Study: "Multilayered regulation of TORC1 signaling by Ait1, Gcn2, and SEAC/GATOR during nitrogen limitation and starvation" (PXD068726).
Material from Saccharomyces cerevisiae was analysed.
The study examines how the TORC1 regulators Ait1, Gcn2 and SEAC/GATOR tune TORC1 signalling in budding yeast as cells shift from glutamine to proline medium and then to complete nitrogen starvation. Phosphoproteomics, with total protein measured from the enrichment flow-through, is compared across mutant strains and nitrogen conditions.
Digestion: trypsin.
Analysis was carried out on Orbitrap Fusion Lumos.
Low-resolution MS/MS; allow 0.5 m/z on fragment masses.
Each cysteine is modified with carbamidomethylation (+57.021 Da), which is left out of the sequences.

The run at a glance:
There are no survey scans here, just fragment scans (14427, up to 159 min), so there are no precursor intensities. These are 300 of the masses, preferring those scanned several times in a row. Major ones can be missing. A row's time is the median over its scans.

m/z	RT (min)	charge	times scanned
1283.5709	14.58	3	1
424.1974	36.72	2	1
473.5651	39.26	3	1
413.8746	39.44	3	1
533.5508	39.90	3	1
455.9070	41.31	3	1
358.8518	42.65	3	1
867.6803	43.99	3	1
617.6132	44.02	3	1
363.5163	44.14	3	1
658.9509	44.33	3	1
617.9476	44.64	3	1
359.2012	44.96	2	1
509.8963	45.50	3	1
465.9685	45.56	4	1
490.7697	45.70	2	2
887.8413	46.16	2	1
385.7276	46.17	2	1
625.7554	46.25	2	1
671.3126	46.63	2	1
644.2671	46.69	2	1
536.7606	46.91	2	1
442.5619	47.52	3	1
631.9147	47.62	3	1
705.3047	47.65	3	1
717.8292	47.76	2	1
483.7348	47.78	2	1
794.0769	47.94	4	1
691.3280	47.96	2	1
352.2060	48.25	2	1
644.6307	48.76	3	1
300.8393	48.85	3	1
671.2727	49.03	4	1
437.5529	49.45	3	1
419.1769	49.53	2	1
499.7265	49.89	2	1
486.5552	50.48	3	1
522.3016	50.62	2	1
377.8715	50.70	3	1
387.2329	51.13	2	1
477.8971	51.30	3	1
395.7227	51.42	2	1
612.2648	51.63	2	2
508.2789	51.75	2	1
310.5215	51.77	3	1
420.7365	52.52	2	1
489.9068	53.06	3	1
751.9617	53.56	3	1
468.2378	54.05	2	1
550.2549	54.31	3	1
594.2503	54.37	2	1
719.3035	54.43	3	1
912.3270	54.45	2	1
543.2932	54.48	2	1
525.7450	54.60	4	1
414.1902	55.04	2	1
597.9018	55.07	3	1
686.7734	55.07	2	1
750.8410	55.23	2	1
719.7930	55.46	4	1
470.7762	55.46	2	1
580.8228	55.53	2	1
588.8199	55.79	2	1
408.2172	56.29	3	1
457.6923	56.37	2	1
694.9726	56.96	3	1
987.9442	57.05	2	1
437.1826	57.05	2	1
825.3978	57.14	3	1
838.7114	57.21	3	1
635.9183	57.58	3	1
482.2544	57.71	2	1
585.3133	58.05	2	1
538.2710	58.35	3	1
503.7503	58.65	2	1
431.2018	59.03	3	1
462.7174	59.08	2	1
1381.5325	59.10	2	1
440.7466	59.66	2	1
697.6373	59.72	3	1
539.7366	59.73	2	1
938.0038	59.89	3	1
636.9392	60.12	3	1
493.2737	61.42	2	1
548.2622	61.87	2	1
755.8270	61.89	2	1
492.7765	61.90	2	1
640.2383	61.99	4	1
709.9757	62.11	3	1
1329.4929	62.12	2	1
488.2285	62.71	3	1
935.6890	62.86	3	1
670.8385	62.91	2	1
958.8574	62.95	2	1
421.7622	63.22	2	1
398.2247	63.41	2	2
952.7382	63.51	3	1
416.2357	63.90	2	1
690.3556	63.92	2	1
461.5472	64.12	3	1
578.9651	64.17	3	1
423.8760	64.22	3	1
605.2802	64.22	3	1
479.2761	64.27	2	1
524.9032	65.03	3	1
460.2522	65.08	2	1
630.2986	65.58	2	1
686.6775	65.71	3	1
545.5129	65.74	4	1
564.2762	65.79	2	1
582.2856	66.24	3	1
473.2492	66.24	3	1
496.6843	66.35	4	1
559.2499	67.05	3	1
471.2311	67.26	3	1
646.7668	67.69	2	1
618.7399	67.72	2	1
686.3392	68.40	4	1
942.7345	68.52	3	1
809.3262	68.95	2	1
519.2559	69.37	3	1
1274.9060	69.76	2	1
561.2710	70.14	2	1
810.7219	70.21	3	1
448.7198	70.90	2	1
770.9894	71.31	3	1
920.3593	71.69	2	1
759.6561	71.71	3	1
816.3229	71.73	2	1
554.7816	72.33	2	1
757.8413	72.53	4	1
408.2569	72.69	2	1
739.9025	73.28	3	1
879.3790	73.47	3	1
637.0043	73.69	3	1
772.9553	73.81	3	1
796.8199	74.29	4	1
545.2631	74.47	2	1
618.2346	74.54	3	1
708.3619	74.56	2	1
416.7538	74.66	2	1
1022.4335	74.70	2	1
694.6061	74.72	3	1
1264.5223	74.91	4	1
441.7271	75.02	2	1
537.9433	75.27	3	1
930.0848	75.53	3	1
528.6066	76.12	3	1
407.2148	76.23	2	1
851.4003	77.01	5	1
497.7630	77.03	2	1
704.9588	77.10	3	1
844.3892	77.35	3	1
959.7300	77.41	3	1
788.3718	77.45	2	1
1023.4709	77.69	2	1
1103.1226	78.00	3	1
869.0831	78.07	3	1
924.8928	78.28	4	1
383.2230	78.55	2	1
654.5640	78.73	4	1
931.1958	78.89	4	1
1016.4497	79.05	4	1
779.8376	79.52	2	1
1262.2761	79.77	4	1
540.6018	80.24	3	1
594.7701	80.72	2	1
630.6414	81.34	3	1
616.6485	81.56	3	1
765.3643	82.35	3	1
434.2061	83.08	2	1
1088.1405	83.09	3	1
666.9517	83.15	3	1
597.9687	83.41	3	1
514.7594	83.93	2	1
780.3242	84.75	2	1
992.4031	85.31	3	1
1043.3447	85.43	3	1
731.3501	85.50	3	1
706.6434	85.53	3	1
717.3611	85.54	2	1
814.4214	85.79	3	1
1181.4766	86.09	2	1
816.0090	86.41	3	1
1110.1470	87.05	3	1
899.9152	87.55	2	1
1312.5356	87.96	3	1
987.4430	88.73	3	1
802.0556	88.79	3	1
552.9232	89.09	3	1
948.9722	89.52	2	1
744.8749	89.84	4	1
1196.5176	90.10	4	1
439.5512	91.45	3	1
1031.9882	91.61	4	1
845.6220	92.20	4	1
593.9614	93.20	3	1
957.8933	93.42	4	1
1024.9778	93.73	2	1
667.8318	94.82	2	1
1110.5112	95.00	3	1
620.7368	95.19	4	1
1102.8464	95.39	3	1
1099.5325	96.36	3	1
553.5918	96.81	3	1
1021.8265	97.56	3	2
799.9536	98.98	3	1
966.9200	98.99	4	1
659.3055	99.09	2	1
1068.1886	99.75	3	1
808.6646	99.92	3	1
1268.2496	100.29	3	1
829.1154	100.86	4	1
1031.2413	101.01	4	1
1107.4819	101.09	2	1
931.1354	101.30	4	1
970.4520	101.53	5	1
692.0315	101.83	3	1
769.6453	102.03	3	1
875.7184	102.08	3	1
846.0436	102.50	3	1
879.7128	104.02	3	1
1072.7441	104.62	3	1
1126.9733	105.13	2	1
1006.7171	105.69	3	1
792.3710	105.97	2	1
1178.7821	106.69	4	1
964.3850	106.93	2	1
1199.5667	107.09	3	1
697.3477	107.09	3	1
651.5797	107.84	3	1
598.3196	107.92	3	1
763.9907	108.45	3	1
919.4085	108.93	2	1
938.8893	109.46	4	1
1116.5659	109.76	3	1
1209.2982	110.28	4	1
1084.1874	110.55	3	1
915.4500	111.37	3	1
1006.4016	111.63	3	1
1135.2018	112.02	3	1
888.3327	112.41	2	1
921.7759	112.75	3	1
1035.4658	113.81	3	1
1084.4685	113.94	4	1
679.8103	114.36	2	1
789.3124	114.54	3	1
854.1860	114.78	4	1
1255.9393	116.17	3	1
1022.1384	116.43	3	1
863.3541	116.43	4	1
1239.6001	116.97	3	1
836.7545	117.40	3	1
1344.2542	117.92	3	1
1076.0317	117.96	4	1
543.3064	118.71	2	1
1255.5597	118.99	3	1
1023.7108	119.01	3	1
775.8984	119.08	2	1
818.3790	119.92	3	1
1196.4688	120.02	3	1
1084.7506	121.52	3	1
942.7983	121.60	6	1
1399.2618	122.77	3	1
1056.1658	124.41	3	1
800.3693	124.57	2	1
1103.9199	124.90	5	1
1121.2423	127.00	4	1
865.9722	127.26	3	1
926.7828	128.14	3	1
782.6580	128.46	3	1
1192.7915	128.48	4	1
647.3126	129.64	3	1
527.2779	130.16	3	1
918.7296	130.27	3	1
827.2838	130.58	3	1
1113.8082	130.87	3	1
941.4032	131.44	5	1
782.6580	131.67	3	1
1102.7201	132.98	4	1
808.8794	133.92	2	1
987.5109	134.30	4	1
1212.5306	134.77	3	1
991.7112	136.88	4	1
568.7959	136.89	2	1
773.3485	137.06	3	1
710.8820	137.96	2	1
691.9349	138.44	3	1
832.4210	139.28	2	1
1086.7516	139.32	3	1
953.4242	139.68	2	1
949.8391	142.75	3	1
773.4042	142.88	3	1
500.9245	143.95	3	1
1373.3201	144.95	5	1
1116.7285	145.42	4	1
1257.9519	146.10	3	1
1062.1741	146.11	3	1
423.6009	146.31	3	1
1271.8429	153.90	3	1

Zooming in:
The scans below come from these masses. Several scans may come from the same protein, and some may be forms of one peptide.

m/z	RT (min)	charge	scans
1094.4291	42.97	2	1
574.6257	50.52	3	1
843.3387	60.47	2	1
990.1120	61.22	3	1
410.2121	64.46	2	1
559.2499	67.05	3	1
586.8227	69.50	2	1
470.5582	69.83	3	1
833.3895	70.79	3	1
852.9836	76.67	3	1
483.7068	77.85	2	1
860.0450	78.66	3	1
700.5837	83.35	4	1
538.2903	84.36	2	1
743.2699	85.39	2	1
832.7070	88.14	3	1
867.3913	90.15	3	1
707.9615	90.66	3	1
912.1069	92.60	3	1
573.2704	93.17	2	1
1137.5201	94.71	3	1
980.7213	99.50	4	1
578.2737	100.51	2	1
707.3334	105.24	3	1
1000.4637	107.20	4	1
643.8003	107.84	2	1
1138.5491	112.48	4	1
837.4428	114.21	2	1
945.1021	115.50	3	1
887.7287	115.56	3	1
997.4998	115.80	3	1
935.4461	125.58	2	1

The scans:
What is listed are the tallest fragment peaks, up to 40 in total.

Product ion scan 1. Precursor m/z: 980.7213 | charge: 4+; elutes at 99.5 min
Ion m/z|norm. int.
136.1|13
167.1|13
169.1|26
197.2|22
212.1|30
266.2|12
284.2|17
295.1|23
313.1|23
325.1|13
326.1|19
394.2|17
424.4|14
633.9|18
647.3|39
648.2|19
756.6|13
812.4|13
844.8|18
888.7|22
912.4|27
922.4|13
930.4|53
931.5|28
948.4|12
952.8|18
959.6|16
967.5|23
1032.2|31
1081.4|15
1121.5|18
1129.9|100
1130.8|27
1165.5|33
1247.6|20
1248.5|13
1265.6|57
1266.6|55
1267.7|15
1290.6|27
Possible identities:
1. ASLDYDPSVPNTS(ph)YAPVQSASPVVKPTDNTSSSSNKK selected as M+1 [35%]
2. ASLDYDPSVPNT(ph)SYAPVQSASPVVKPTDNTSSSSNKK selected as M+1 [25%]
3. ASLDYDPSVPNTSY(ph)APVQSASPVVKPTDNTSSSSNKK selected as M+1 [10%]
4. AS(ph)LDYDPSVPNTSYAPVQSASPVVKPTDNTSSSSNKK selected as M+1 [5%]
5. other [25%]
Protein: Tricalbin-3 (TCB3, Q03640), if the peptide is right
Identified fragments (top candidate): 136.1 -> immonium Y | 647.3 -> b6-H2O | 648.2 -> b6-H2O M+1 | 888.7 -> y17++ | 930.4 -> b9-H2O | 931.5 -> b9-H2O M+1 | 948.4 -> b9 | 967.5 -> y19++ | 1081.4 -> y21++ | 1129.9 -> y22++ | 1165.5 -> y23++ or b23-H3PO4++ | 1247.6 -> y12-H2O | 1248.5 -> y12-H2O M+1 | 1265.6 -> y12 | 1266.6 -> y12 M+1

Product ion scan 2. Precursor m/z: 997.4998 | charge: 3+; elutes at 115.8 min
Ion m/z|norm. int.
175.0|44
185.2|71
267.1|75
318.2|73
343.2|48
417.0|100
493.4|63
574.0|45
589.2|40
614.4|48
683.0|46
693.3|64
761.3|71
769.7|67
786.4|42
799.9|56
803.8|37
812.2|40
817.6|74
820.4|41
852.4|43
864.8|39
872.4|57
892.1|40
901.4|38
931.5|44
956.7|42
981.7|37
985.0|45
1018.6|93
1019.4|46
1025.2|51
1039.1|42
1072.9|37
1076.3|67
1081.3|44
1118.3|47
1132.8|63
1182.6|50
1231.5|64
Possible identities:
1. SDDVIVNNSSNNLPVTNPSGLRES(ph)IIR [30%]
2. SDDVIVNNSSNNLPVTNPS(ph)GLRESIIR [20%]
3. SDDVIVNNSS(ph)NNLPVTNPSGLRESIIR [15%]
4. SDDVIVNNS(ph)SNNLPVTNPSGLRESIIR [10%]
5. other [25%]
Protein: mRNA stability protein IGO2 (IGO2, Q9P305), if the peptide is right
Identified fragments (top candidate): 175.0 -> y1 or a2 | 318.2 -> b3 | 761.3 -> y13++

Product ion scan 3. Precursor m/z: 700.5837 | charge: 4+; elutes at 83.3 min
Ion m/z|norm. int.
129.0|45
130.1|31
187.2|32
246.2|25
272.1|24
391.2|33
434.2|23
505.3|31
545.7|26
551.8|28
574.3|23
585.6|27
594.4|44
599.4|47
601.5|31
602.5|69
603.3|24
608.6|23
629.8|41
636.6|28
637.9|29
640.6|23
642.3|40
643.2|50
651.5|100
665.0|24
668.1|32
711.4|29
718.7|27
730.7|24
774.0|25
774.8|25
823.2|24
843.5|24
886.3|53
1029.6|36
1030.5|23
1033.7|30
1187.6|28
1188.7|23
Possible identities:
1. MKS(ph)PTLASTDDINSASASVNSHATSVK [75%]
2. MKSPT(ph)LASTDDINSASASVNSHATSVK [10%]
3. MKSPTLAS(ph)TDDINSASASVNSHATSVK [5%]
Protein: Protein SKG3 (SKG3, Q06315)
Identified fragments (top candidate): 129.0 -> y1-H2O | 246.2 -> y2 | 434.2 -> y4 | 505.3 -> y5 | 594.4 -> y12++ | 629.8 -> y13++ | 642.3 -> y6 | 711.4 -> b7-H3PO4 or y7-H2O | 730.7 -> y15++ | 823.2 -> b24+++ | 843.5 -> y8 | 886.3 -> b17++ | 1029.6 -> y10 | 1187.6 -> y12 | 1188.7 -> y12 M+1

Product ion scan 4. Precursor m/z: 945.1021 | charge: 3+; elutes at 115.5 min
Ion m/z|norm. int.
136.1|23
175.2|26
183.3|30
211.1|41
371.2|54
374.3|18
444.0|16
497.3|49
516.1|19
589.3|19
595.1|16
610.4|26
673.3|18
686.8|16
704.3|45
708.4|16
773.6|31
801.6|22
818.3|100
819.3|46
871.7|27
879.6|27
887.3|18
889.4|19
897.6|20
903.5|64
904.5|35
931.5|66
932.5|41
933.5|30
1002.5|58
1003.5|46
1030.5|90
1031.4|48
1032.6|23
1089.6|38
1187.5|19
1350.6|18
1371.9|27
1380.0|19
Possible identities:
1. SRETDDNIVPLYENSNDYIGS(ph)PVR [99%]
Protein: Uncharacterized membrane protein YMR155W (YMR155W, Q03795)
Identified fragments: 136.1 -> immonium Y | 175.2 -> y1 | 371.2 -> y3 | 497.3 -> y5-H3PO4 | 516.1 -> b9++ | 589.3 -> b5 | 610.4 -> y6-H3PO4 | 704.3 -> b6 | 708.4 -> y6 | 818.3 -> b7 | 819.3 -> b7 M+1 | 931.5 -> b8 | 932.5 -> b8 M+1 | 1002.5 -> y9-H3PO4 or a9 | 1030.5 -> b9 | 1031.4 -> b9 M+1 | 1089.6 -> y10-H3PO4 | 1187.5 -> y10

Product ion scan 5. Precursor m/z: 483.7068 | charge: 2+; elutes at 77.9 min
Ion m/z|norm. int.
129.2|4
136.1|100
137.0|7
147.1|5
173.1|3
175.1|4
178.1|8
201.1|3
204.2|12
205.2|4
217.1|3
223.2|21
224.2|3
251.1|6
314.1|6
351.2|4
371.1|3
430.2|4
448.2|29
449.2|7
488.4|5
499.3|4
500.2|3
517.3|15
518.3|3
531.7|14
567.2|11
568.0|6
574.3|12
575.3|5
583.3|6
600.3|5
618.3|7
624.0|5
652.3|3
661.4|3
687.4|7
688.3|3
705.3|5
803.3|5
Possible identities:
1. YSTS(ph)PFGK [95%]
2. YST(ph)SPFGK [5%]
Protein: Protein SKG3 (SKG3, Q06315)
Identified fragments (top candidate): 129.2 -> y1-H2O | 147.1 -> y1 | 204.2 -> y2 | 223.2 -> a2 | 251.1 -> b2 | 351.2 -> y3 | 430.2 -> y4-H2O | 448.2 -> y4 | 449.2 -> y4 M+1 | 517.3 -> y5-H3PO4 | 618.3 -> y6-H3PO4 | 705.3 -> y7-H3PO4 | 803.3 -> y7

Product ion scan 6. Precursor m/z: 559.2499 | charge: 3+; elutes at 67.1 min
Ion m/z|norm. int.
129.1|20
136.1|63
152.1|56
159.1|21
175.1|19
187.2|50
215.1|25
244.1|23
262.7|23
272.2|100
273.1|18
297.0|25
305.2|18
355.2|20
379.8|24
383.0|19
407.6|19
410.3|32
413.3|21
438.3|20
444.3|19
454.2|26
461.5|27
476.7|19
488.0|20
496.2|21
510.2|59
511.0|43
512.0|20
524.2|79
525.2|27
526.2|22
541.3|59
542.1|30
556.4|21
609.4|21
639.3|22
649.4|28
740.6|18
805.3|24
Possible identities:
1. RSPS(ph)NLNSTSVT(ph)PR [50%]
2. RS(ph)PSNLNSTSVT(ph)PR [25%]
3. RSPSNLNS(ph)TSVT(ph)PR [20%]
Protein: Tricalbin-3 (TCB3, Q03640)
Identified fragments (top candidate): 129.1 -> a1 | 175.1 -> y1 | 244.1 -> b2 | 262.7 -> b5-H3PO4++ | 272.2 -> y2 | 355.2 -> y3-H3PO4 | 410.3 -> b4-H3PO4 | 454.2 -> y4-H3PO4 | 510.2 -> b9-H2O++ | 524.2 -> b5-H3PO4 | 525.2 -> b5-H3PO4 M+1 | 541.3 -> y5-H3PO4 | 639.3 -> y5 | 740.6 -> y6

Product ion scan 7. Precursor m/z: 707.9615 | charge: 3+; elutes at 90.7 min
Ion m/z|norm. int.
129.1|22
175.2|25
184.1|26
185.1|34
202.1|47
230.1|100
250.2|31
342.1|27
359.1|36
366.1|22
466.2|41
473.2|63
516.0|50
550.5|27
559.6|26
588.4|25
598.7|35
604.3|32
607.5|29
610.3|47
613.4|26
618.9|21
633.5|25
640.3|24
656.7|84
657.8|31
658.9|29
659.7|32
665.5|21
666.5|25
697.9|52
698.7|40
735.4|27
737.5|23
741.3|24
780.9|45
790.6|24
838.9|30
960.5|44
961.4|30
Possible identities:
1. NDESPST(ph)PSS(ph)PKFDQGLR [45%]
2. NDESPSTPS(ph)S(ph)PKFDQGLR [25%]
3. NDESPS(ph)TPSS(ph)PKFDQGLR [15%]
4. NDESPST(ph)PS(ph)SPKFDQGLR [10%]
Protein: Protein SKG3 (SKG3, Q06315)
Identified fragments (top candidate): 175.2 -> y1 | 202.1 -> a2 | 230.1 -> b2 | 342.1 -> b3-NH3 | 359.1 -> b3 | 473.2 -> y4 | 559.6 -> y14+++ | 588.4 -> y5 | 656.7 -> y11++ | 697.9 -> y12-H3PO4++ | 735.4 -> y6 | 741.3 -> y13-H3PO4++ | 790.6 -> y13++ | 838.9 -> y14++ | 960.5 -> y8 | 961.4 -> y8 M+1

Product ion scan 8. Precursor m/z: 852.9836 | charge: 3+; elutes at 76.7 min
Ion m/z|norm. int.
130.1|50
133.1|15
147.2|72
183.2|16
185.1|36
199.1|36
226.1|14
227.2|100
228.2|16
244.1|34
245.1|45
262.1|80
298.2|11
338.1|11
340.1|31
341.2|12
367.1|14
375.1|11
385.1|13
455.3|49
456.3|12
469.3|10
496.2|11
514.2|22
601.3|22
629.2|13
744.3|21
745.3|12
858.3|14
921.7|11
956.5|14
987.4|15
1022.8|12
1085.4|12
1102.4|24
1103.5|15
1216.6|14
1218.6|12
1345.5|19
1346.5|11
Possible identities:
1. ERNNDDNEDNEGS(ph)EEEPEIDQ [99%]
Protein: Transcription factor TFIIIB component B'' (BDP1, P46678)
Identified fragments: 130.1 -> y1-NH3 | 147.2 -> y1 | 244.1 -> y2-H2O or y4-NH3++ | 245.1 -> y2-NH3 | 262.1 -> y2 | 375.1 -> y3 | 496.2 -> b4-H2O | 514.2 -> b4 | 601.3 -> y5 | 629.2 -> b5 | 744.3 -> b6 | 745.3 -> b6 M+1 | 858.3 -> b7 | 987.4 -> b8 | 1085.4 -> b9-NH3 | 1102.4 -> b9 | 1103.5 -> b9 M+1 | 1216.6 -> b10 | 1345.5 -> b11 | 1346.5 -> b11 M+1

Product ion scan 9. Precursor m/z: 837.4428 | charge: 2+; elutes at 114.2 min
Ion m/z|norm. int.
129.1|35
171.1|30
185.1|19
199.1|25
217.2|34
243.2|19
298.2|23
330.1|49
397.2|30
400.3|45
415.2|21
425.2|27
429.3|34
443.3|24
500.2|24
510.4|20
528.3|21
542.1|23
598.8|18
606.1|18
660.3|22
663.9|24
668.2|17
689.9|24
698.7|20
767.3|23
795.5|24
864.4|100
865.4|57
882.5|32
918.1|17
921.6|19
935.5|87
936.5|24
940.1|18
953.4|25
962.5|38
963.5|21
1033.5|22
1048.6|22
Possible identities:
1. VVSELIAPANLS(ph)PQR [99%]
Protein: Serine/threonine-protein kinase PRR1 (PRR1, P28708)
Identified fragments: 171.1 -> a2 | 199.1 -> b2 | 397.2 -> b4-H2O | 400.3 -> y3 | 415.2 -> b4 | 510.4 -> b5-H2O | 528.3 -> b5 | 767.3 -> y7-H3PO4 | 864.4 -> y8-H3PO4 | 865.4 -> y7 | 935.5 -> y9-H3PO4 | 936.5 -> y9-H3PO4 M+1 | 962.5 -> y8 | 963.5 -> y8 M+1 | 1033.5 -> y9 | 1048.6 -> y10-H3PO4

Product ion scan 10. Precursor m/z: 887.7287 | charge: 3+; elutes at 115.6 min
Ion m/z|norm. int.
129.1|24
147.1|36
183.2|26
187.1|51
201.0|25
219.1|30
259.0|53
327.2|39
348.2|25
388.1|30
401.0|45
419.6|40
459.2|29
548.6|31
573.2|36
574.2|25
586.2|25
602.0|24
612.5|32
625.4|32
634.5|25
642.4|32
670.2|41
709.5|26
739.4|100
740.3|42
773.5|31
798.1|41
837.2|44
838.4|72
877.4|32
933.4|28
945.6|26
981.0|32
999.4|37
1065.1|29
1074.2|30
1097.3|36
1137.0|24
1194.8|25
Possible identities:
1. EEFAAAPNDTSSGTNAM(ox)LPS(ph)PESLK selected as M+1 [85%]
2. other [15%]
Protein: SWI/SNF chromatin-remodeling complex subunit SNF5 (SNF5, P18480)
Identified fragments: 129.1 -> y1-H2O | 147.1 -> y1 | 259.0 -> b2 | 388.1 -> b3-H2O | 459.2 -> b4-H2O or y4-NH3 | 573.2 -> y5 | 642.4 -> y6-H3PO4 | 739.4 -> y7-H3PO4 | 773.5 -> b16-H2O++ | 837.2 -> y7 | 933.4 -> y8-NH3 | 999.4 -> y9-H3PO4 | 1097.3 -> y9

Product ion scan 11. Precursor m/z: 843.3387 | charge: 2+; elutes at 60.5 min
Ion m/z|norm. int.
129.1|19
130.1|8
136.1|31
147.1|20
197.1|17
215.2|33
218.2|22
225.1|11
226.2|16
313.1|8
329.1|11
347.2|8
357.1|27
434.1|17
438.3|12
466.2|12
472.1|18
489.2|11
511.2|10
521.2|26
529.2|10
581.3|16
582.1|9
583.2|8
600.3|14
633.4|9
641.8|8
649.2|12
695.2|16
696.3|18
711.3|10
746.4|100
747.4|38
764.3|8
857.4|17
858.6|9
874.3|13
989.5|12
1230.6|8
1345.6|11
Possible identities:
1. ELDS(ph)GDDQPQSSEAK [99%]
Protein: Pre-mRNA-splicing helicase BRR2 (BRR2, P32639)
Identified fragments: 129.1 -> y1-H2O | 147.1 -> y1 | 215.2 -> a2 | 218.2 -> y2 | 225.1 -> b2-H2O | 329.1 -> y3-H2O | 347.2 -> y3 | 434.1 -> y4 | 521.2 -> y5 | 581.3 -> y11++ | 649.2 -> y6 | 746.4 -> y7 | 747.4 -> y7 M+1 | 857.4 -> y8-NH3 | 858.6 -> y8-NH3 M+1 | 874.3 -> y8 | 989.5 -> y9 | 1230.6 -> y12-H3PO4 | 1345.6 -> y13-H3PO4

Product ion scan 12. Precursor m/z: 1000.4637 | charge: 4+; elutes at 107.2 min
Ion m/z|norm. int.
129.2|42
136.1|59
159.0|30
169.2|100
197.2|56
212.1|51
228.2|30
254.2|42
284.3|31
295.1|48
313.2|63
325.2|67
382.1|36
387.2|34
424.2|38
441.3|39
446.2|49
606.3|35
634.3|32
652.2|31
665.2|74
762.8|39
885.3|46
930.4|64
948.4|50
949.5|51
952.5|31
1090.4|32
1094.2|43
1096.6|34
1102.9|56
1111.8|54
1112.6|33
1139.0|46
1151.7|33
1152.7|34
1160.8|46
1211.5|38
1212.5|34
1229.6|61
Possible identities:
1. ASLDYDPSVPNTSYAPVQS(ph)AS(ph)PVVKPTDNTSSSSNKK [10%]
2. ASLDYDPSVPNTSYAPVQSAS(ph)PVVKPTDNTSSSS(ph)NKK [5%]
3. ASLDYDPSVPNTSYAPVQSAS(ph)PVVKPT(ph)DNTSSSSNKK [5%]
4. ASLDYDPSVPNTSYAPVQSAS(ph)PVVKPTDNTSSS(ph)SNKK [5%]
5. other [75%]
Protein: Tricalbin-3 (TCB3, Q03640), if the peptide is right
Identified fragments (top candidate): 129.2 -> y1-H2O | 136.1 -> immonium Y | 159.0 -> b2 | 387.2 -> b4 | 665.2 -> b6 | 948.4 -> b9 | 952.5 -> y9 | 1111.8 -> y20++ | 1160.8 -> y21++ or y22-H3PO4++

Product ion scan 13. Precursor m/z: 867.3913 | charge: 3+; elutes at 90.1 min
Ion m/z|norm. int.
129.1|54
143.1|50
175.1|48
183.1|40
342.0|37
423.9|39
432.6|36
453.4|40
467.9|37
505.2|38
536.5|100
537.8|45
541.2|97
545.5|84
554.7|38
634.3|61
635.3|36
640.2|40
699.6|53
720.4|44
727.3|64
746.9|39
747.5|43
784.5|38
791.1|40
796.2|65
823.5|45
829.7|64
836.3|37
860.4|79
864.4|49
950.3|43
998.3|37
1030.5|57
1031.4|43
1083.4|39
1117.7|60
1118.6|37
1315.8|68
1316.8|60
Possible identities:
1. RTAPDVSHSS(ph)S(ph)PTSGILIEENSR [35%]
2. RTAPDVSHS(ph)SS(ph)PTSGILIEENSR [35%]
3. RTAPDVSHSSS(ph)PT(ph)SGILIEENSR [10%]
4. RTAPDVSHSSS(ph)PTS(ph)GILIEENSR [5%]
5. other [15%]
Protein: Auxilin-like clathrin uncoating factor SWA2 (SWA2, Q06677)
Identified fragments (top candidate): 129.1 -> a1 | 175.1 -> y1 | 505.2 -> y4 | 541.2 -> b5 | 634.3 -> y5 | 640.2 -> b6 | 699.6 -> b19+++ | 727.3 -> b7 | 747.5 -> y6 | 860.4 -> y7 | 864.4 -> b8 | 1030.5 -> y9 | 1031.4 -> y9 M+1 | 1117.7 -> y10 | 1118.6 -> y10 M+1 | 1315.8 -> y12 | 1316.8 -> y12 M+1

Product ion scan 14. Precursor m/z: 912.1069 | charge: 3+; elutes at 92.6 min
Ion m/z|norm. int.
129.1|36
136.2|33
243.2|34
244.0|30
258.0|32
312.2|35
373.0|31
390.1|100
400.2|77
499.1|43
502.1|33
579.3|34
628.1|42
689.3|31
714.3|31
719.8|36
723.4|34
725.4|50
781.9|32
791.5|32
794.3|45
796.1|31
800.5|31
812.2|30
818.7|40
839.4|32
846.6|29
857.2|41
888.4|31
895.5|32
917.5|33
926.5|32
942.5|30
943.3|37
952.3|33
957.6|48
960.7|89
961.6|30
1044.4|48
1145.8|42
Possible identities:
1. FNQIPSQPPTSASSFTSTNNNNPQR [90%]
Protein: Transcriptional regulatory protein UME6 (UME6, P39001)
Identified fragments: 390.1 -> b3 | 400.2 -> y3 | 628.1 -> y5 | 957.6 -> y8 | 960.7 -> y18++ | 1044.4 -> y9

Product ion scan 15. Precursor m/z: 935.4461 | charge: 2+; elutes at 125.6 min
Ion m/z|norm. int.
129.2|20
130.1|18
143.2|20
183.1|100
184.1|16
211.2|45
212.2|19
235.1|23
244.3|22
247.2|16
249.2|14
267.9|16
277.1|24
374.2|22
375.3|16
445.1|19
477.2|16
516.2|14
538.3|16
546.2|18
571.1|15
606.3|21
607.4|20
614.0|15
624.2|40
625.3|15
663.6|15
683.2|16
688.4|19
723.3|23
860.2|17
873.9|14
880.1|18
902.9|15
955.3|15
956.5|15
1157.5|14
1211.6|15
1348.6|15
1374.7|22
Possible identities:
1. AVPIYATTS(ph)YVFENSK [50%]
2. AVPIYAT(ph)TSYVFENSK [20%]
3. AVPIYATT(ph)SYVFENSK [15%]
Protein: Homocysteine/cysteine synthase (MET17, P06106)
Identified fragments (top candidate): 129.2 -> y1-H2O | 143.2 -> a2 | 267.9 -> b3 | 477.2 -> y4 | 516.2 -> a5 | 606.3 -> y5-H2O | 624.2 -> y5 | 625.3 -> y5 M+1 | 663.6 -> y11++ | 688.4 -> a7 | 723.3 -> y6 | 955.3 -> y8-H3PO4 | 1157.5 -> y10-H3PO4

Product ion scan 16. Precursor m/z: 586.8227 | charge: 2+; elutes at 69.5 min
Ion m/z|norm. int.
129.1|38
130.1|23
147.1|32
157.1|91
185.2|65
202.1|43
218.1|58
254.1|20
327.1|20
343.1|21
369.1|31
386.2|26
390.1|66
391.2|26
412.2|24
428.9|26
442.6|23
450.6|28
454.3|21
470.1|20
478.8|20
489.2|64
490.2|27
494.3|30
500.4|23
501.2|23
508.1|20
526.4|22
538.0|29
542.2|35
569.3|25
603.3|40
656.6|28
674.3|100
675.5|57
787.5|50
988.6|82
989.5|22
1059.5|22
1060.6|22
Possible identities:
1. LASNLANVGDAK [99%]
Protein: Homocysteine/cysteine synthase (MET17, P06106)
Identified fragments: 129.1 -> y1-H2O | 147.1 -> y1 | 157.1 -> a2 | 185.2 -> b2 | 218.1 -> y2 | 254.1 -> b3-H2O | 369.1 -> b4-NH3 | 386.2 -> b4 | 390.1 -> y4 | 489.2 -> y5 | 490.2 -> y5 M+1 | 603.3 -> y6 | 674.3 -> y7 | 675.5 -> y7 M+1 | 787.5 -> y8 | 988.6 -> y10 | 989.5 -> y10 M+1 | 1059.5 -> y11

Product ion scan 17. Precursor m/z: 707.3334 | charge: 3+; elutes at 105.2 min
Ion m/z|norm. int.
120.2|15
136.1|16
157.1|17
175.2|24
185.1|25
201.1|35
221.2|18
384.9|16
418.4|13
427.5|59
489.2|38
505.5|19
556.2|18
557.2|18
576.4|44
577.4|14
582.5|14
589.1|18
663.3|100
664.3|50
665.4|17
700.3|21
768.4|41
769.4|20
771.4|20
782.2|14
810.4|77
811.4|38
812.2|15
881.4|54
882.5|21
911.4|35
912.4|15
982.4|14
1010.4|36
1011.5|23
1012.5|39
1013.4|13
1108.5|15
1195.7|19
Possible identities: none found

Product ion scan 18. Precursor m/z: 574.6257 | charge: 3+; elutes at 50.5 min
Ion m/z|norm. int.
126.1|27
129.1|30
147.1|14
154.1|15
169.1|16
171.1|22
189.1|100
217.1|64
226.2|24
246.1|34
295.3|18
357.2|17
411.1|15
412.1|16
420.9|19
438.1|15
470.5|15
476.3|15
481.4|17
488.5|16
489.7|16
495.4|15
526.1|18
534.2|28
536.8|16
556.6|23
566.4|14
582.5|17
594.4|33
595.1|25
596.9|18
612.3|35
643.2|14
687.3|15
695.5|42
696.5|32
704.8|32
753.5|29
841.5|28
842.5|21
Possible identities:
1. SEANSS(ph)PKPQKLEVK [80%]
2. SEANS(ph)SPKPQKLEVK [20%]
Protein: Protein SKG3 (SKG3, Q06315)
Identified fragments (top candidate): 129.1 -> y1-H2O | 147.1 -> y1 | 189.1 -> a2 | 217.1 -> b2 | 246.1 -> y2 | 357.2 -> y3-H2O | 488.5 -> y4 | 526.1 -> b14+++ | 534.2 -> y9++ | 753.5 -> y13++ | 841.5 -> y7

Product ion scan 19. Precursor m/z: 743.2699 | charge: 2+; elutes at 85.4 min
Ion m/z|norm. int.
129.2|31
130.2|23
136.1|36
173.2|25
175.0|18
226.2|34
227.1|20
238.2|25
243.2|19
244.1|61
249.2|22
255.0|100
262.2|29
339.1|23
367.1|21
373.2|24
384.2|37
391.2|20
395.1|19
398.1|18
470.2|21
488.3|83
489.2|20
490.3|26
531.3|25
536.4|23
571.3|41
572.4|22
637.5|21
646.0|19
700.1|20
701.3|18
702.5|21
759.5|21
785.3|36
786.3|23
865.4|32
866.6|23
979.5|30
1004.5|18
Possible identities:
1. S(ph)ANEFSTT(ph)PEDK [70%]
2. S(ph)ANEFS(ph)TTPEDK [15%]
3. S(ph)ANEFST(ph)TPEDK [10%]
Protein: Protein SKG3 (SKG3, Q06315)
Identified fragments (top candidate): 129.2 -> y1-H2O | 244.1 -> y2-H2O | 255.0 -> b3-H3PO4 | 262.2 -> y2 | 373.2 -> y3-H2O | 384.2 -> b4-H3PO4 | 391.2 -> y3 | 470.2 -> y4-H2O | 488.3 -> y4 | 489.2 -> y4 M+1 | 531.3 -> b5-H3PO4 | 571.3 -> y5-H3PO4 | 759.5 -> y7-H3PO4 | 1004.5 -> y8

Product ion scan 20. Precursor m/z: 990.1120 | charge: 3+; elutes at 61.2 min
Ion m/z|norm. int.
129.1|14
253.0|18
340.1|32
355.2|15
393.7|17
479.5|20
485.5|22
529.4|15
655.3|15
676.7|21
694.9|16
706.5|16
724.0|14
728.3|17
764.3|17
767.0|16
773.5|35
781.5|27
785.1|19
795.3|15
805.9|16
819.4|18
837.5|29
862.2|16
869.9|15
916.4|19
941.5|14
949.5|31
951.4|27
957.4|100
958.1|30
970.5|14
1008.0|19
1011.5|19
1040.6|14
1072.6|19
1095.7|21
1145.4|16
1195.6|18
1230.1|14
Possible identities:
1. RGGS(ph)PSNDSQVQHNVHDDQCAVGVAPR selected as M+1 [60%]
2. RGGSPS(ph)NDSQVQHNVHDDQCAVGVAPR selected as M+1 [5%]
3. other [35%]
Protein: Transcriptional regulatory protein UME6 (UME6, P39001), if the peptide is right
Identified fragments (top candidate): 129.1 -> a1 | 340.1 -> b4-H3PO4 | 479.5 -> y9++ | 706.5 -> y19+++ | 724.0 -> b14-H3PO4++ | 767.0 -> b20+++ | 951.4 -> y17++ | 1072.6 -> y10 | 1195.6 -> b12-H3PO4

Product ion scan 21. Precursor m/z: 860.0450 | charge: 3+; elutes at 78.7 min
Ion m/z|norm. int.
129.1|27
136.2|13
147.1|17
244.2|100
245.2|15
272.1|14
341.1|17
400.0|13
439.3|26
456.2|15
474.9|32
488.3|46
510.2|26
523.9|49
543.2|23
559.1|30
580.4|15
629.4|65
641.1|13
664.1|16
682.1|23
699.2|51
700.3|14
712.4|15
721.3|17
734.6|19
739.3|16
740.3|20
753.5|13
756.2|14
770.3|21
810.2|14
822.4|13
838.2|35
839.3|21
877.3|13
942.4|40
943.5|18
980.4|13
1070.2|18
Possible identities:
1. RDS(ph)DNAVHAAAS(ph)PLAPSNTPSDPK [99%]
Protein: Transcriptional regulatory protein UME6 (UME6, P39001)
Identified fragments: 129.1 -> a1 or y1-H2O | 147.1 -> y1 | 244.2 -> y2 | 272.1 -> b2 | 341.1 -> b3-H3PO4 or y3-H2O | 439.3 -> b3 or b8-H3PO4++ | 456.2 -> b4-H3PO4 | 474.9 -> b9-H3PO4++ | 488.3 -> b8++ | 510.2 -> b10-H3PO4++ | 523.9 -> b9++ | 543.2 -> y5 | 559.1 -> b10++ | 629.4 -> b12-H3PO4++ | 721.3 -> b6-H2O | 734.6 -> b14-H3PO4++ | 739.3 -> b6 | 740.3 -> b7-H3PO4 or y7-H2O | 753.5 -> y16-H3PO4++ | 838.2 -> b7 | 839.3 -> b7 M+1 | 877.3 -> b8-H3PO4 | 942.4 -> y9 | 943.5 -> y9 M+1

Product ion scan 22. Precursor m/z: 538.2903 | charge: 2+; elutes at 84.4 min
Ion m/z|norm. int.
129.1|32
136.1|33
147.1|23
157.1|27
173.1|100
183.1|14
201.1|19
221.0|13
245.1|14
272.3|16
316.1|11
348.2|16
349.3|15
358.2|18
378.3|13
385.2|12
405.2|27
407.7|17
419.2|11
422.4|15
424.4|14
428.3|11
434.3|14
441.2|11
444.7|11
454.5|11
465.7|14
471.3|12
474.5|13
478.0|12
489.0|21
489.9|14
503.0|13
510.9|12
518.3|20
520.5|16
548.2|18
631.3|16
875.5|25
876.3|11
Possible identities:
1. SLDEIIGSNK [99%]
Protein: RNA annealing protein YRA1 (YRA1, Q12159)
Identified fragments: 129.1 -> y1-H2O | 147.1 -> y1 | 173.1 -> a2 | 183.1 -> b2-H2O | 201.1 -> b2 | 316.1 -> b3 | 348.2 -> y3 | 405.2 -> y4 | 518.3 -> y5 | 631.3 -> y6 | 875.5 -> y8 | 876.3 -> y8 M+1

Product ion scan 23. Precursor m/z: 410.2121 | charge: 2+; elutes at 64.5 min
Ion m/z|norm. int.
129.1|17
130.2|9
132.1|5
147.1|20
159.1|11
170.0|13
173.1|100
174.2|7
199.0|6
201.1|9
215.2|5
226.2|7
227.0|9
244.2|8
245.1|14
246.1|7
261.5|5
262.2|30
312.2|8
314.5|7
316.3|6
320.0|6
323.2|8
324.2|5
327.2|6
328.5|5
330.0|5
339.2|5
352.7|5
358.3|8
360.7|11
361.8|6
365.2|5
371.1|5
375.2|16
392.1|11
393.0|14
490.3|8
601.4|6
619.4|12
Possible identities:
1. SLEDLDK [65%]
2. SIEDIDK [20%]
3. other [15%]
Protein: RNA annealing protein YRA1 (YRA1, Q12159) (or a close relative), if the peptide is right
Identified fragments (top candidate): 129.1 -> y1-H2O | 147.1 -> y1 | 173.1 -> a2 | 201.1 -> b2 | 244.2 -> y2-H2O | 245.1 -> y2-NH3 | 262.2 -> y2 | 312.2 -> b3-H2O | 375.2 -> y3 | 490.3 -> y4 | 601.4 -> y5-H2O | 619.4 -> y5

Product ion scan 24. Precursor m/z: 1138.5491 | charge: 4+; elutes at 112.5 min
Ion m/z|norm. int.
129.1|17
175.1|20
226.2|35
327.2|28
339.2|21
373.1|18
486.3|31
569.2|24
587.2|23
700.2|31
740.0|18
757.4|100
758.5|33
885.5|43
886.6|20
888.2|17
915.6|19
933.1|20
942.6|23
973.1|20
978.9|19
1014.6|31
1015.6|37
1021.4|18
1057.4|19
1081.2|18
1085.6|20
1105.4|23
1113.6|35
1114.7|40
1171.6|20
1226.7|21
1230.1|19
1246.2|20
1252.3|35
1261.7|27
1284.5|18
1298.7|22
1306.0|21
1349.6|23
Possible identities:
1. TPQLFIPESKEIEEDNS(ph)DNDKGVDENETAIVEKPSLVGER [45%]
2. TPQLFIPES(ph)KEIEEDNSDNDKGVDENETAIVEKPSLVGER [40%]
3. other [15%]
Protein: Transcription factor TFIIIB component B'' (BDP1, P46678)
Identified fragments (top candidate): 175.1 -> y1 | 327.2 -> b3 | 569.2 -> b5-H2O | 587.2 -> b5 | 700.2 -> y13++ or b6 | 757.4 -> y7 | 758.5 -> y7 M+1 | 885.5 -> y8 | 886.6 -> y8 M+1 | 1014.6 -> y9 | 1021.4 -> y19++ | 1113.6 -> y10 | 1226.7 -> y11 | 1252.3 -> y33+++ | 1349.6 -> y25-H3PO4++

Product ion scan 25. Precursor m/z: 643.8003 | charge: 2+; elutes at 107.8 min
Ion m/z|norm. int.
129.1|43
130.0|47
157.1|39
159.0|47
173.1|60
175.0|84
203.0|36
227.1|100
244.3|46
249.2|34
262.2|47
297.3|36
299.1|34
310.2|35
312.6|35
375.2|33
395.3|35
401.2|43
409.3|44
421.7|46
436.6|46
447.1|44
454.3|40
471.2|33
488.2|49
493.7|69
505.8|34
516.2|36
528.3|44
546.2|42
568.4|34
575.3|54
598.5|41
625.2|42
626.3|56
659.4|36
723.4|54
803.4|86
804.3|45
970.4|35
Possible identities:
1. TTNS(ph)PMSILSR [98%]
Protein: Transcriptional regulatory protein UME6 (UME6, P39001)
Identified fragments: 157.1 -> y1-H2O | 175.0 -> y1 or a2 | 203.0 -> b2 | 262.2 -> y2 | 299.1 -> b3-H2O | 375.2 -> y3 | 488.2 -> y4 | 575.3 -> y5 | 803.4 -> y7 | 804.3 -> y7 M+1 | 970.4 -> y8

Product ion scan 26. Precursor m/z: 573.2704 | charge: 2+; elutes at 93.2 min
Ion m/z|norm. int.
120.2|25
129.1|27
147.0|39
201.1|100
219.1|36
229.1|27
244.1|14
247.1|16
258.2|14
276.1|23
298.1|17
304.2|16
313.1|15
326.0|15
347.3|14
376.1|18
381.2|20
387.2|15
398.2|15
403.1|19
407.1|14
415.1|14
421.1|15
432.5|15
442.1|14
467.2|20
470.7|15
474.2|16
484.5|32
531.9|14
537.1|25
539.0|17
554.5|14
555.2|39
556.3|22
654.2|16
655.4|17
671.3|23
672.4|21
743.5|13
Possible identities:
1. DIFVASS(ph)AQK [70%]
2. DIFVAS(ph)SAQK [30%]
Protein: Tricalbin-3 (TCB3, Q03640)
Identified fragments (top candidate): 120.2 -> immonium F | 129.1 -> y1-H2O | 147.0 -> y1 | 201.1 -> a2 | 229.1 -> b2 | 258.2 -> y2-NH3 | 376.1 -> b3 | 415.1 -> y4-H3PO4 | 654.2 -> y6-NH3 | 671.3 -> y6

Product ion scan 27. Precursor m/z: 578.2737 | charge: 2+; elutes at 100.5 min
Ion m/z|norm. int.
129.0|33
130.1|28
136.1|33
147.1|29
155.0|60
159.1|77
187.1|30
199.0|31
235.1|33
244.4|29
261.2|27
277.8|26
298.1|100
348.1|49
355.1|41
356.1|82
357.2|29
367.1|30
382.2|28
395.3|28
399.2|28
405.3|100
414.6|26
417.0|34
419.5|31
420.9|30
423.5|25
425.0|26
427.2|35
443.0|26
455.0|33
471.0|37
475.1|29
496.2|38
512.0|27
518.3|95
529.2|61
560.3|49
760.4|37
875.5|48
Against scan 22, this peptide measures about 79.97 Da heavier. The peaks in common include that scan's y1, y3, y4, y5 and y8.
Possible identities:
1. S(ph)LDEIIGSNK [99%]
Protein: RNA annealing protein YRA1 (YRA1, Q12159)
Identified fragments: 147.1 -> y1 | 261.2 -> y2 | 298.1 -> b3-H3PO4 | 348.1 -> y3 | 405.3 -> y4 | 427.2 -> b4-H3PO4 | 518.3 -> y5 | 529.2 -> prec-H3PO4++ | 760.4 -> y7 | 875.5 -> y8

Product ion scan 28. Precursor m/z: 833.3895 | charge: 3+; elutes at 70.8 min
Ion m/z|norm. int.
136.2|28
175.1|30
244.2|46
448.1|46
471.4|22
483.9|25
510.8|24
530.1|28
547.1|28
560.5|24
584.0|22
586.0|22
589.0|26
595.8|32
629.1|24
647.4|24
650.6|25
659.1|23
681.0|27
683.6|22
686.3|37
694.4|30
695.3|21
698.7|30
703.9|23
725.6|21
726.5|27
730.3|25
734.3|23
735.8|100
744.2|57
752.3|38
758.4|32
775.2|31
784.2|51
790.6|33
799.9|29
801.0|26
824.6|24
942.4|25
Compared with scan 21, the neutral mass is about 79.97 Da lighter. The peaks in common include scan 21's y2 and y9. Shifted by that mass, divided by the ion's charge: scan 21's b6 to 659.1, b8++ to 448.1, b9++ to 483.9.
Possible identities:
1. RDSDNAVHAAAS(ph)PLAPSNTPSDPK [85%]
2. other [15%]
Protein: Transcriptional regulatory protein UME6 (UME6, P39001)
Identified fragments: 244.2 -> y2 | 448.1 -> b8++ | 483.9 -> b9++ | 659.1 -> b6 | 694.4 -> b14-H3PO4++ | 730.3 -> a7 or b15-H3PO4++ | 734.3 -> b14-H2O++ | 752.3 -> b23-H3PO4+++ or b22+++ | 758.4 -> y7 or b7 | 942.4 -> y9

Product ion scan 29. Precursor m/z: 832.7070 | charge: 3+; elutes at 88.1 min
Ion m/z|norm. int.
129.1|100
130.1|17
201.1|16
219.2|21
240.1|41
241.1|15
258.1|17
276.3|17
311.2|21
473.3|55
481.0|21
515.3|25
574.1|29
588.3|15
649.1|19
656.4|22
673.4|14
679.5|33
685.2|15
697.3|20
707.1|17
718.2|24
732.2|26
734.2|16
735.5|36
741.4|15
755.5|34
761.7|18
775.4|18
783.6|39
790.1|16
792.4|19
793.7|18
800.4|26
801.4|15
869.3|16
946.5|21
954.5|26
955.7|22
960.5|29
Possible identities:
1. VFKNDESPST(ph)PSS(ph)PKFDQGLR [55%]
2. VFKNDESPS(ph)TPSS(ph)PKFDQGLR [20%]
3. VFKNDES(ph)PSTPSS(ph)PKFDQGLR [15%]
Protein: Protein SKG3 (SKG3, Q06315)
Identified fragments (top candidate): 219.2 -> a2 | 473.3 -> y4 | 481.0 -> y8++ | 515.3 -> y9-H3PO4++ | 588.3 -> y5 | 656.4 -> y11++ | 685.2 -> b12++ | 735.5 -> y6 | 741.4 -> y13-H3PO4++ | 790.1 -> y14-H3PO4++ or y13++ | 792.4 -> a7 | 800.4 -> prec-H3PO4+++ | 960.5 -> y8

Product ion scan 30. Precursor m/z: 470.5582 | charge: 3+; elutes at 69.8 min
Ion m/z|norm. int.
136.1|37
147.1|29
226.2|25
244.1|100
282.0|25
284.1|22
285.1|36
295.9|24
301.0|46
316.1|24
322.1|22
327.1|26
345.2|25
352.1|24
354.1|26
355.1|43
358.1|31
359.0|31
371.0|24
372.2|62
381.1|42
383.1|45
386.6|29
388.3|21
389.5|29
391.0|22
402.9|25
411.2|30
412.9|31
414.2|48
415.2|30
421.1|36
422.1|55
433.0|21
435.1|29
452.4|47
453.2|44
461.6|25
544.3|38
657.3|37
Possible identities:
1. S(ph)NTSPSVLYHPK [80%]
2. SNTS(ph)PSVLYHPK [10%]
Protein: Protein NIS1 (NIS1, P53939)
Identified fragments (top candidate): 136.1 -> immonium Y | 147.1 -> y1 | 226.2 -> y2-H2O | 244.1 -> y2 | 282.0 -> b2 | 285.1 -> b3-H3PO4 | 355.1 -> a3 | 372.2 -> b4-H3PO4 | 381.1 -> y3 | 383.1 -> b3 | 422.1 -> y7++ | 544.3 -> y4 | 657.3 -> y5

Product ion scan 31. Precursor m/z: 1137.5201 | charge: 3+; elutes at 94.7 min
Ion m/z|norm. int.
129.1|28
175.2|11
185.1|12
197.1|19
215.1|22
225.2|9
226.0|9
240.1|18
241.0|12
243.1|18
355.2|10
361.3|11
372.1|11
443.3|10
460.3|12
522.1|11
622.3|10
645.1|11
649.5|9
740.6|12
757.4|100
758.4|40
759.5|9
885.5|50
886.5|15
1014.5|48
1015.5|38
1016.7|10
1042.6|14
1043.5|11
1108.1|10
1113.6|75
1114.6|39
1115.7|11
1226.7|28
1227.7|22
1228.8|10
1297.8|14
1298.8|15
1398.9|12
Possible identities:
1. EIEEDNS(ph)DNDKGVDENETAIVEKPSLVGER [80%]
2. EIEEDNSDNDKGVDENET(ph)AIVEKPSLVGER [10%]
Protein: Transcription factor TFIIIB component B'' (BDP1, P46678)
Identified fragments (top candidate): 175.2 -> y1 | 215.1 -> a2 | 225.2 -> b2-H2O | 243.1 -> b2 | 361.3 -> y3 | 372.1 -> b3 | 443.3 -> y4-NH3 or y8++ | 460.3 -> y4 | 649.5 -> y12++ | 757.4 -> y7 | 758.4 -> y7 M+1 | 885.5 -> y8 | 886.5 -> y8 M+1 | 1014.5 -> y9 | 1015.5 -> y9 M+1 | 1113.6 -> y10 | 1114.6 -> y10 M+1 | 1226.7 -> y11 | 1227.7 -> y11 M+1 | 1297.8 -> y12 | 1398.9 -> y13

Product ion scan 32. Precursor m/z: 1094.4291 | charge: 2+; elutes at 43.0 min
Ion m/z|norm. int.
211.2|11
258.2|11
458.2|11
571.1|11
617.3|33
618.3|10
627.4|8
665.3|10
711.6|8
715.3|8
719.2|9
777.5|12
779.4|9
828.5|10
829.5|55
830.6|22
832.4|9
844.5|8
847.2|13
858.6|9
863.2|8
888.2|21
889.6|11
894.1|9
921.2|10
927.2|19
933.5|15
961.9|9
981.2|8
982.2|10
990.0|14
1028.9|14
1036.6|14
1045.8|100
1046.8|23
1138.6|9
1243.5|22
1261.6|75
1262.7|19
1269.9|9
Possible identities:
1. ARDDADEDEEDPDT(ph)RSSGK [50%]
2. ARDDADEDEEDPDTRSS(ph)GK [20%]
3. ARDDADEDEEDPDTRS(ph)SGK [15%]
Protein: V-type proton ATPase subunit B (VMA2, P16140)
Identified fragments (top candidate): 211.2 -> b2-NH3 | 458.2 -> b4 | 617.3 -> y6-H3PO4 | 618.3 -> y6-H3PO4 M+1 | 627.4 -> b6-NH3 | 715.3 -> y6 | 829.5 -> y8-H3PO4 | 830.6 -> y8-H3PO4 M+1 | 888.2 -> b8 | 927.2 -> y8 | 981.2 -> y17++ | 1045.8 -> prec-H3PO4++ | 1243.5 -> b11-H2O | 1261.6 -> b11 | 1262.7 -> b11 M+1

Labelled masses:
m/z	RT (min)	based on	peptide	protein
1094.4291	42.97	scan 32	ARDDADEDEEDPDT(ph)RSSGK (site uncertain)	VMA2
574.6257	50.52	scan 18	SEANSS(ph)PKPQKLEVK (site uncertain)	SKG3
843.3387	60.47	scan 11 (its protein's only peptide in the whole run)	ELDS(ph)GDDQPQSSEAK	BRR2 (rests on one peptide)
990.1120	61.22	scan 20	RGGS(ph)PSNDSQVQHNVHDDQCAVGVAPR selected as M+1 (uncertain)	UME6, if the peptide is right
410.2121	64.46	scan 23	SLEDLDK (uncertain)	YRA1 (or a close relative), if the peptide is right
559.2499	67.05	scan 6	RSPS(ph)NLNSTSVT(ph)PR (site uncertain)	TCB3
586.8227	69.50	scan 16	LASNLANVGDAK	MET17
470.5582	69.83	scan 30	S(ph)NTSPSVLYHPK (site uncertain)	NIS1
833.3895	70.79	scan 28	RDSDNAVHAAAS(ph)PLAPSNTPSDPK	UME6
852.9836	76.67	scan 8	ERNNDDNEDNEGS(ph)EEEPEIDQ	BDP1
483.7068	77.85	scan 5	YSTS(ph)PFGK (site uncertain)	SKG3
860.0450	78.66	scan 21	RDS(ph)DNAVHAAAS(ph)PLAPSNTPSDPK	UME6
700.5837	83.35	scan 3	MKS(ph)PTLASTDDINSASASVNSHATSVK (site uncertain)	SKG3
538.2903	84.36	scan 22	SLDEIIGSNK	YRA1
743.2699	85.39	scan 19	S(ph)ANEFSTT(ph)PEDK (site uncertain)	SKG3
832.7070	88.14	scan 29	VFKNDESPST(ph)PSS(ph)PKFDQGLR (site uncertain)	SKG3
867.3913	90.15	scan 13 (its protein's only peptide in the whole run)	RTAPDVSHSS(ph)S(ph)PTSGILIEENSR (site uncertain)	SWA2 (rests on one peptide)
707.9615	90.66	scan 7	NDESPST(ph)PSS(ph)PKFDQGLR (site uncertain)	SKG3
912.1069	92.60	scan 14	FNQIPSQPPTSASSFTSTNNNNPQR	UME6
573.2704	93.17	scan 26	DIFVASS(ph)AQK (site uncertain)	TCB3
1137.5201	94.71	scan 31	EIEEDNS(ph)DNDKGVDENETAIVEKPSLVGER (site uncertain)	BDP1
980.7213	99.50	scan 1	ASLDYDPSVPNTS(ph)YAPVQSASPVVKPTDNTSSSSNKK selected as M+1 (only a guess)	TCB3, if the peptide is right
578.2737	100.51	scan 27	S(ph)LDEIIGSNK	YRA1
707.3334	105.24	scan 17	unknown	-
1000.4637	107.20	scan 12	ASLDYDPSVPNTSYAPVQS(ph)AS(ph)PVVKPTDNTSSSSNKK (only a guess)	TCB3, if the peptide is right
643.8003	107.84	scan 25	TTNS(ph)PMSILSR	UME6
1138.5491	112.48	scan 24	TPQLFIPESKEIEEDNS(ph)DNDKGVDENETAIVEKPSLVGER (site uncertain)	BDP1
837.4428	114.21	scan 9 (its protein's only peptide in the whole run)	VVSELIAPANLS(ph)PQR	PRR1 (rests on one peptide)
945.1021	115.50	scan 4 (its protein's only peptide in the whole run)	SRETDDNIVPLYENSNDYIGS(ph)PVR	YMR155W (rests on one peptide)
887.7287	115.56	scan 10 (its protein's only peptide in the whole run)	EEFAAAPNDTSSGTNAM(ox)LPS(ph)PESLK selected as M+1	SNF5 (rests on one peptide)
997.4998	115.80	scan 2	SDDVIVNNSSNNLPVTNPSGLRES(ph)IIR (only a guess)	IGO2, if the peptide is right
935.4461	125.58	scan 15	AVPIYATTS(ph)YVFENSK (site uncertain)	MET17

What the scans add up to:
- Scans 3, 5, 7, 18, 19 and 29: 6 peptides of Protein SKG3 (SKG3, Q06315). These scans cover residues 19-39, 494-520, 592-603 and 620-642 of its 1026 residues.
- Scans 6 and 26: 2 peptides of Tricalbin-3 (TCB3, Q03640). These scans cover residues 91-100 and 1339-1352 of its 1545 residues. Scans 1 and 12 may belong here too.
- Scans 8, 24 and 31: 3 peptides of Transcription factor TFIIIB component B'' (BDP1, P46678). These scans cover residues 33-72 and 574-594 of its 594 residues.
- Scans 14, 21, 25 and 28: 3 peptides of Transcriptional regulatory protein UME6 (UME6, P39001). These scans cover residues 139-162, 267-277 and 418-442 of its 836 residues. Scan 20 may belong here too.
- Scans 15 and 16: 2 peptides of Homocysteine/cysteine synthase (MET17, P06106). These scans cover residues 26-41 and 375-386 of its 444 residues.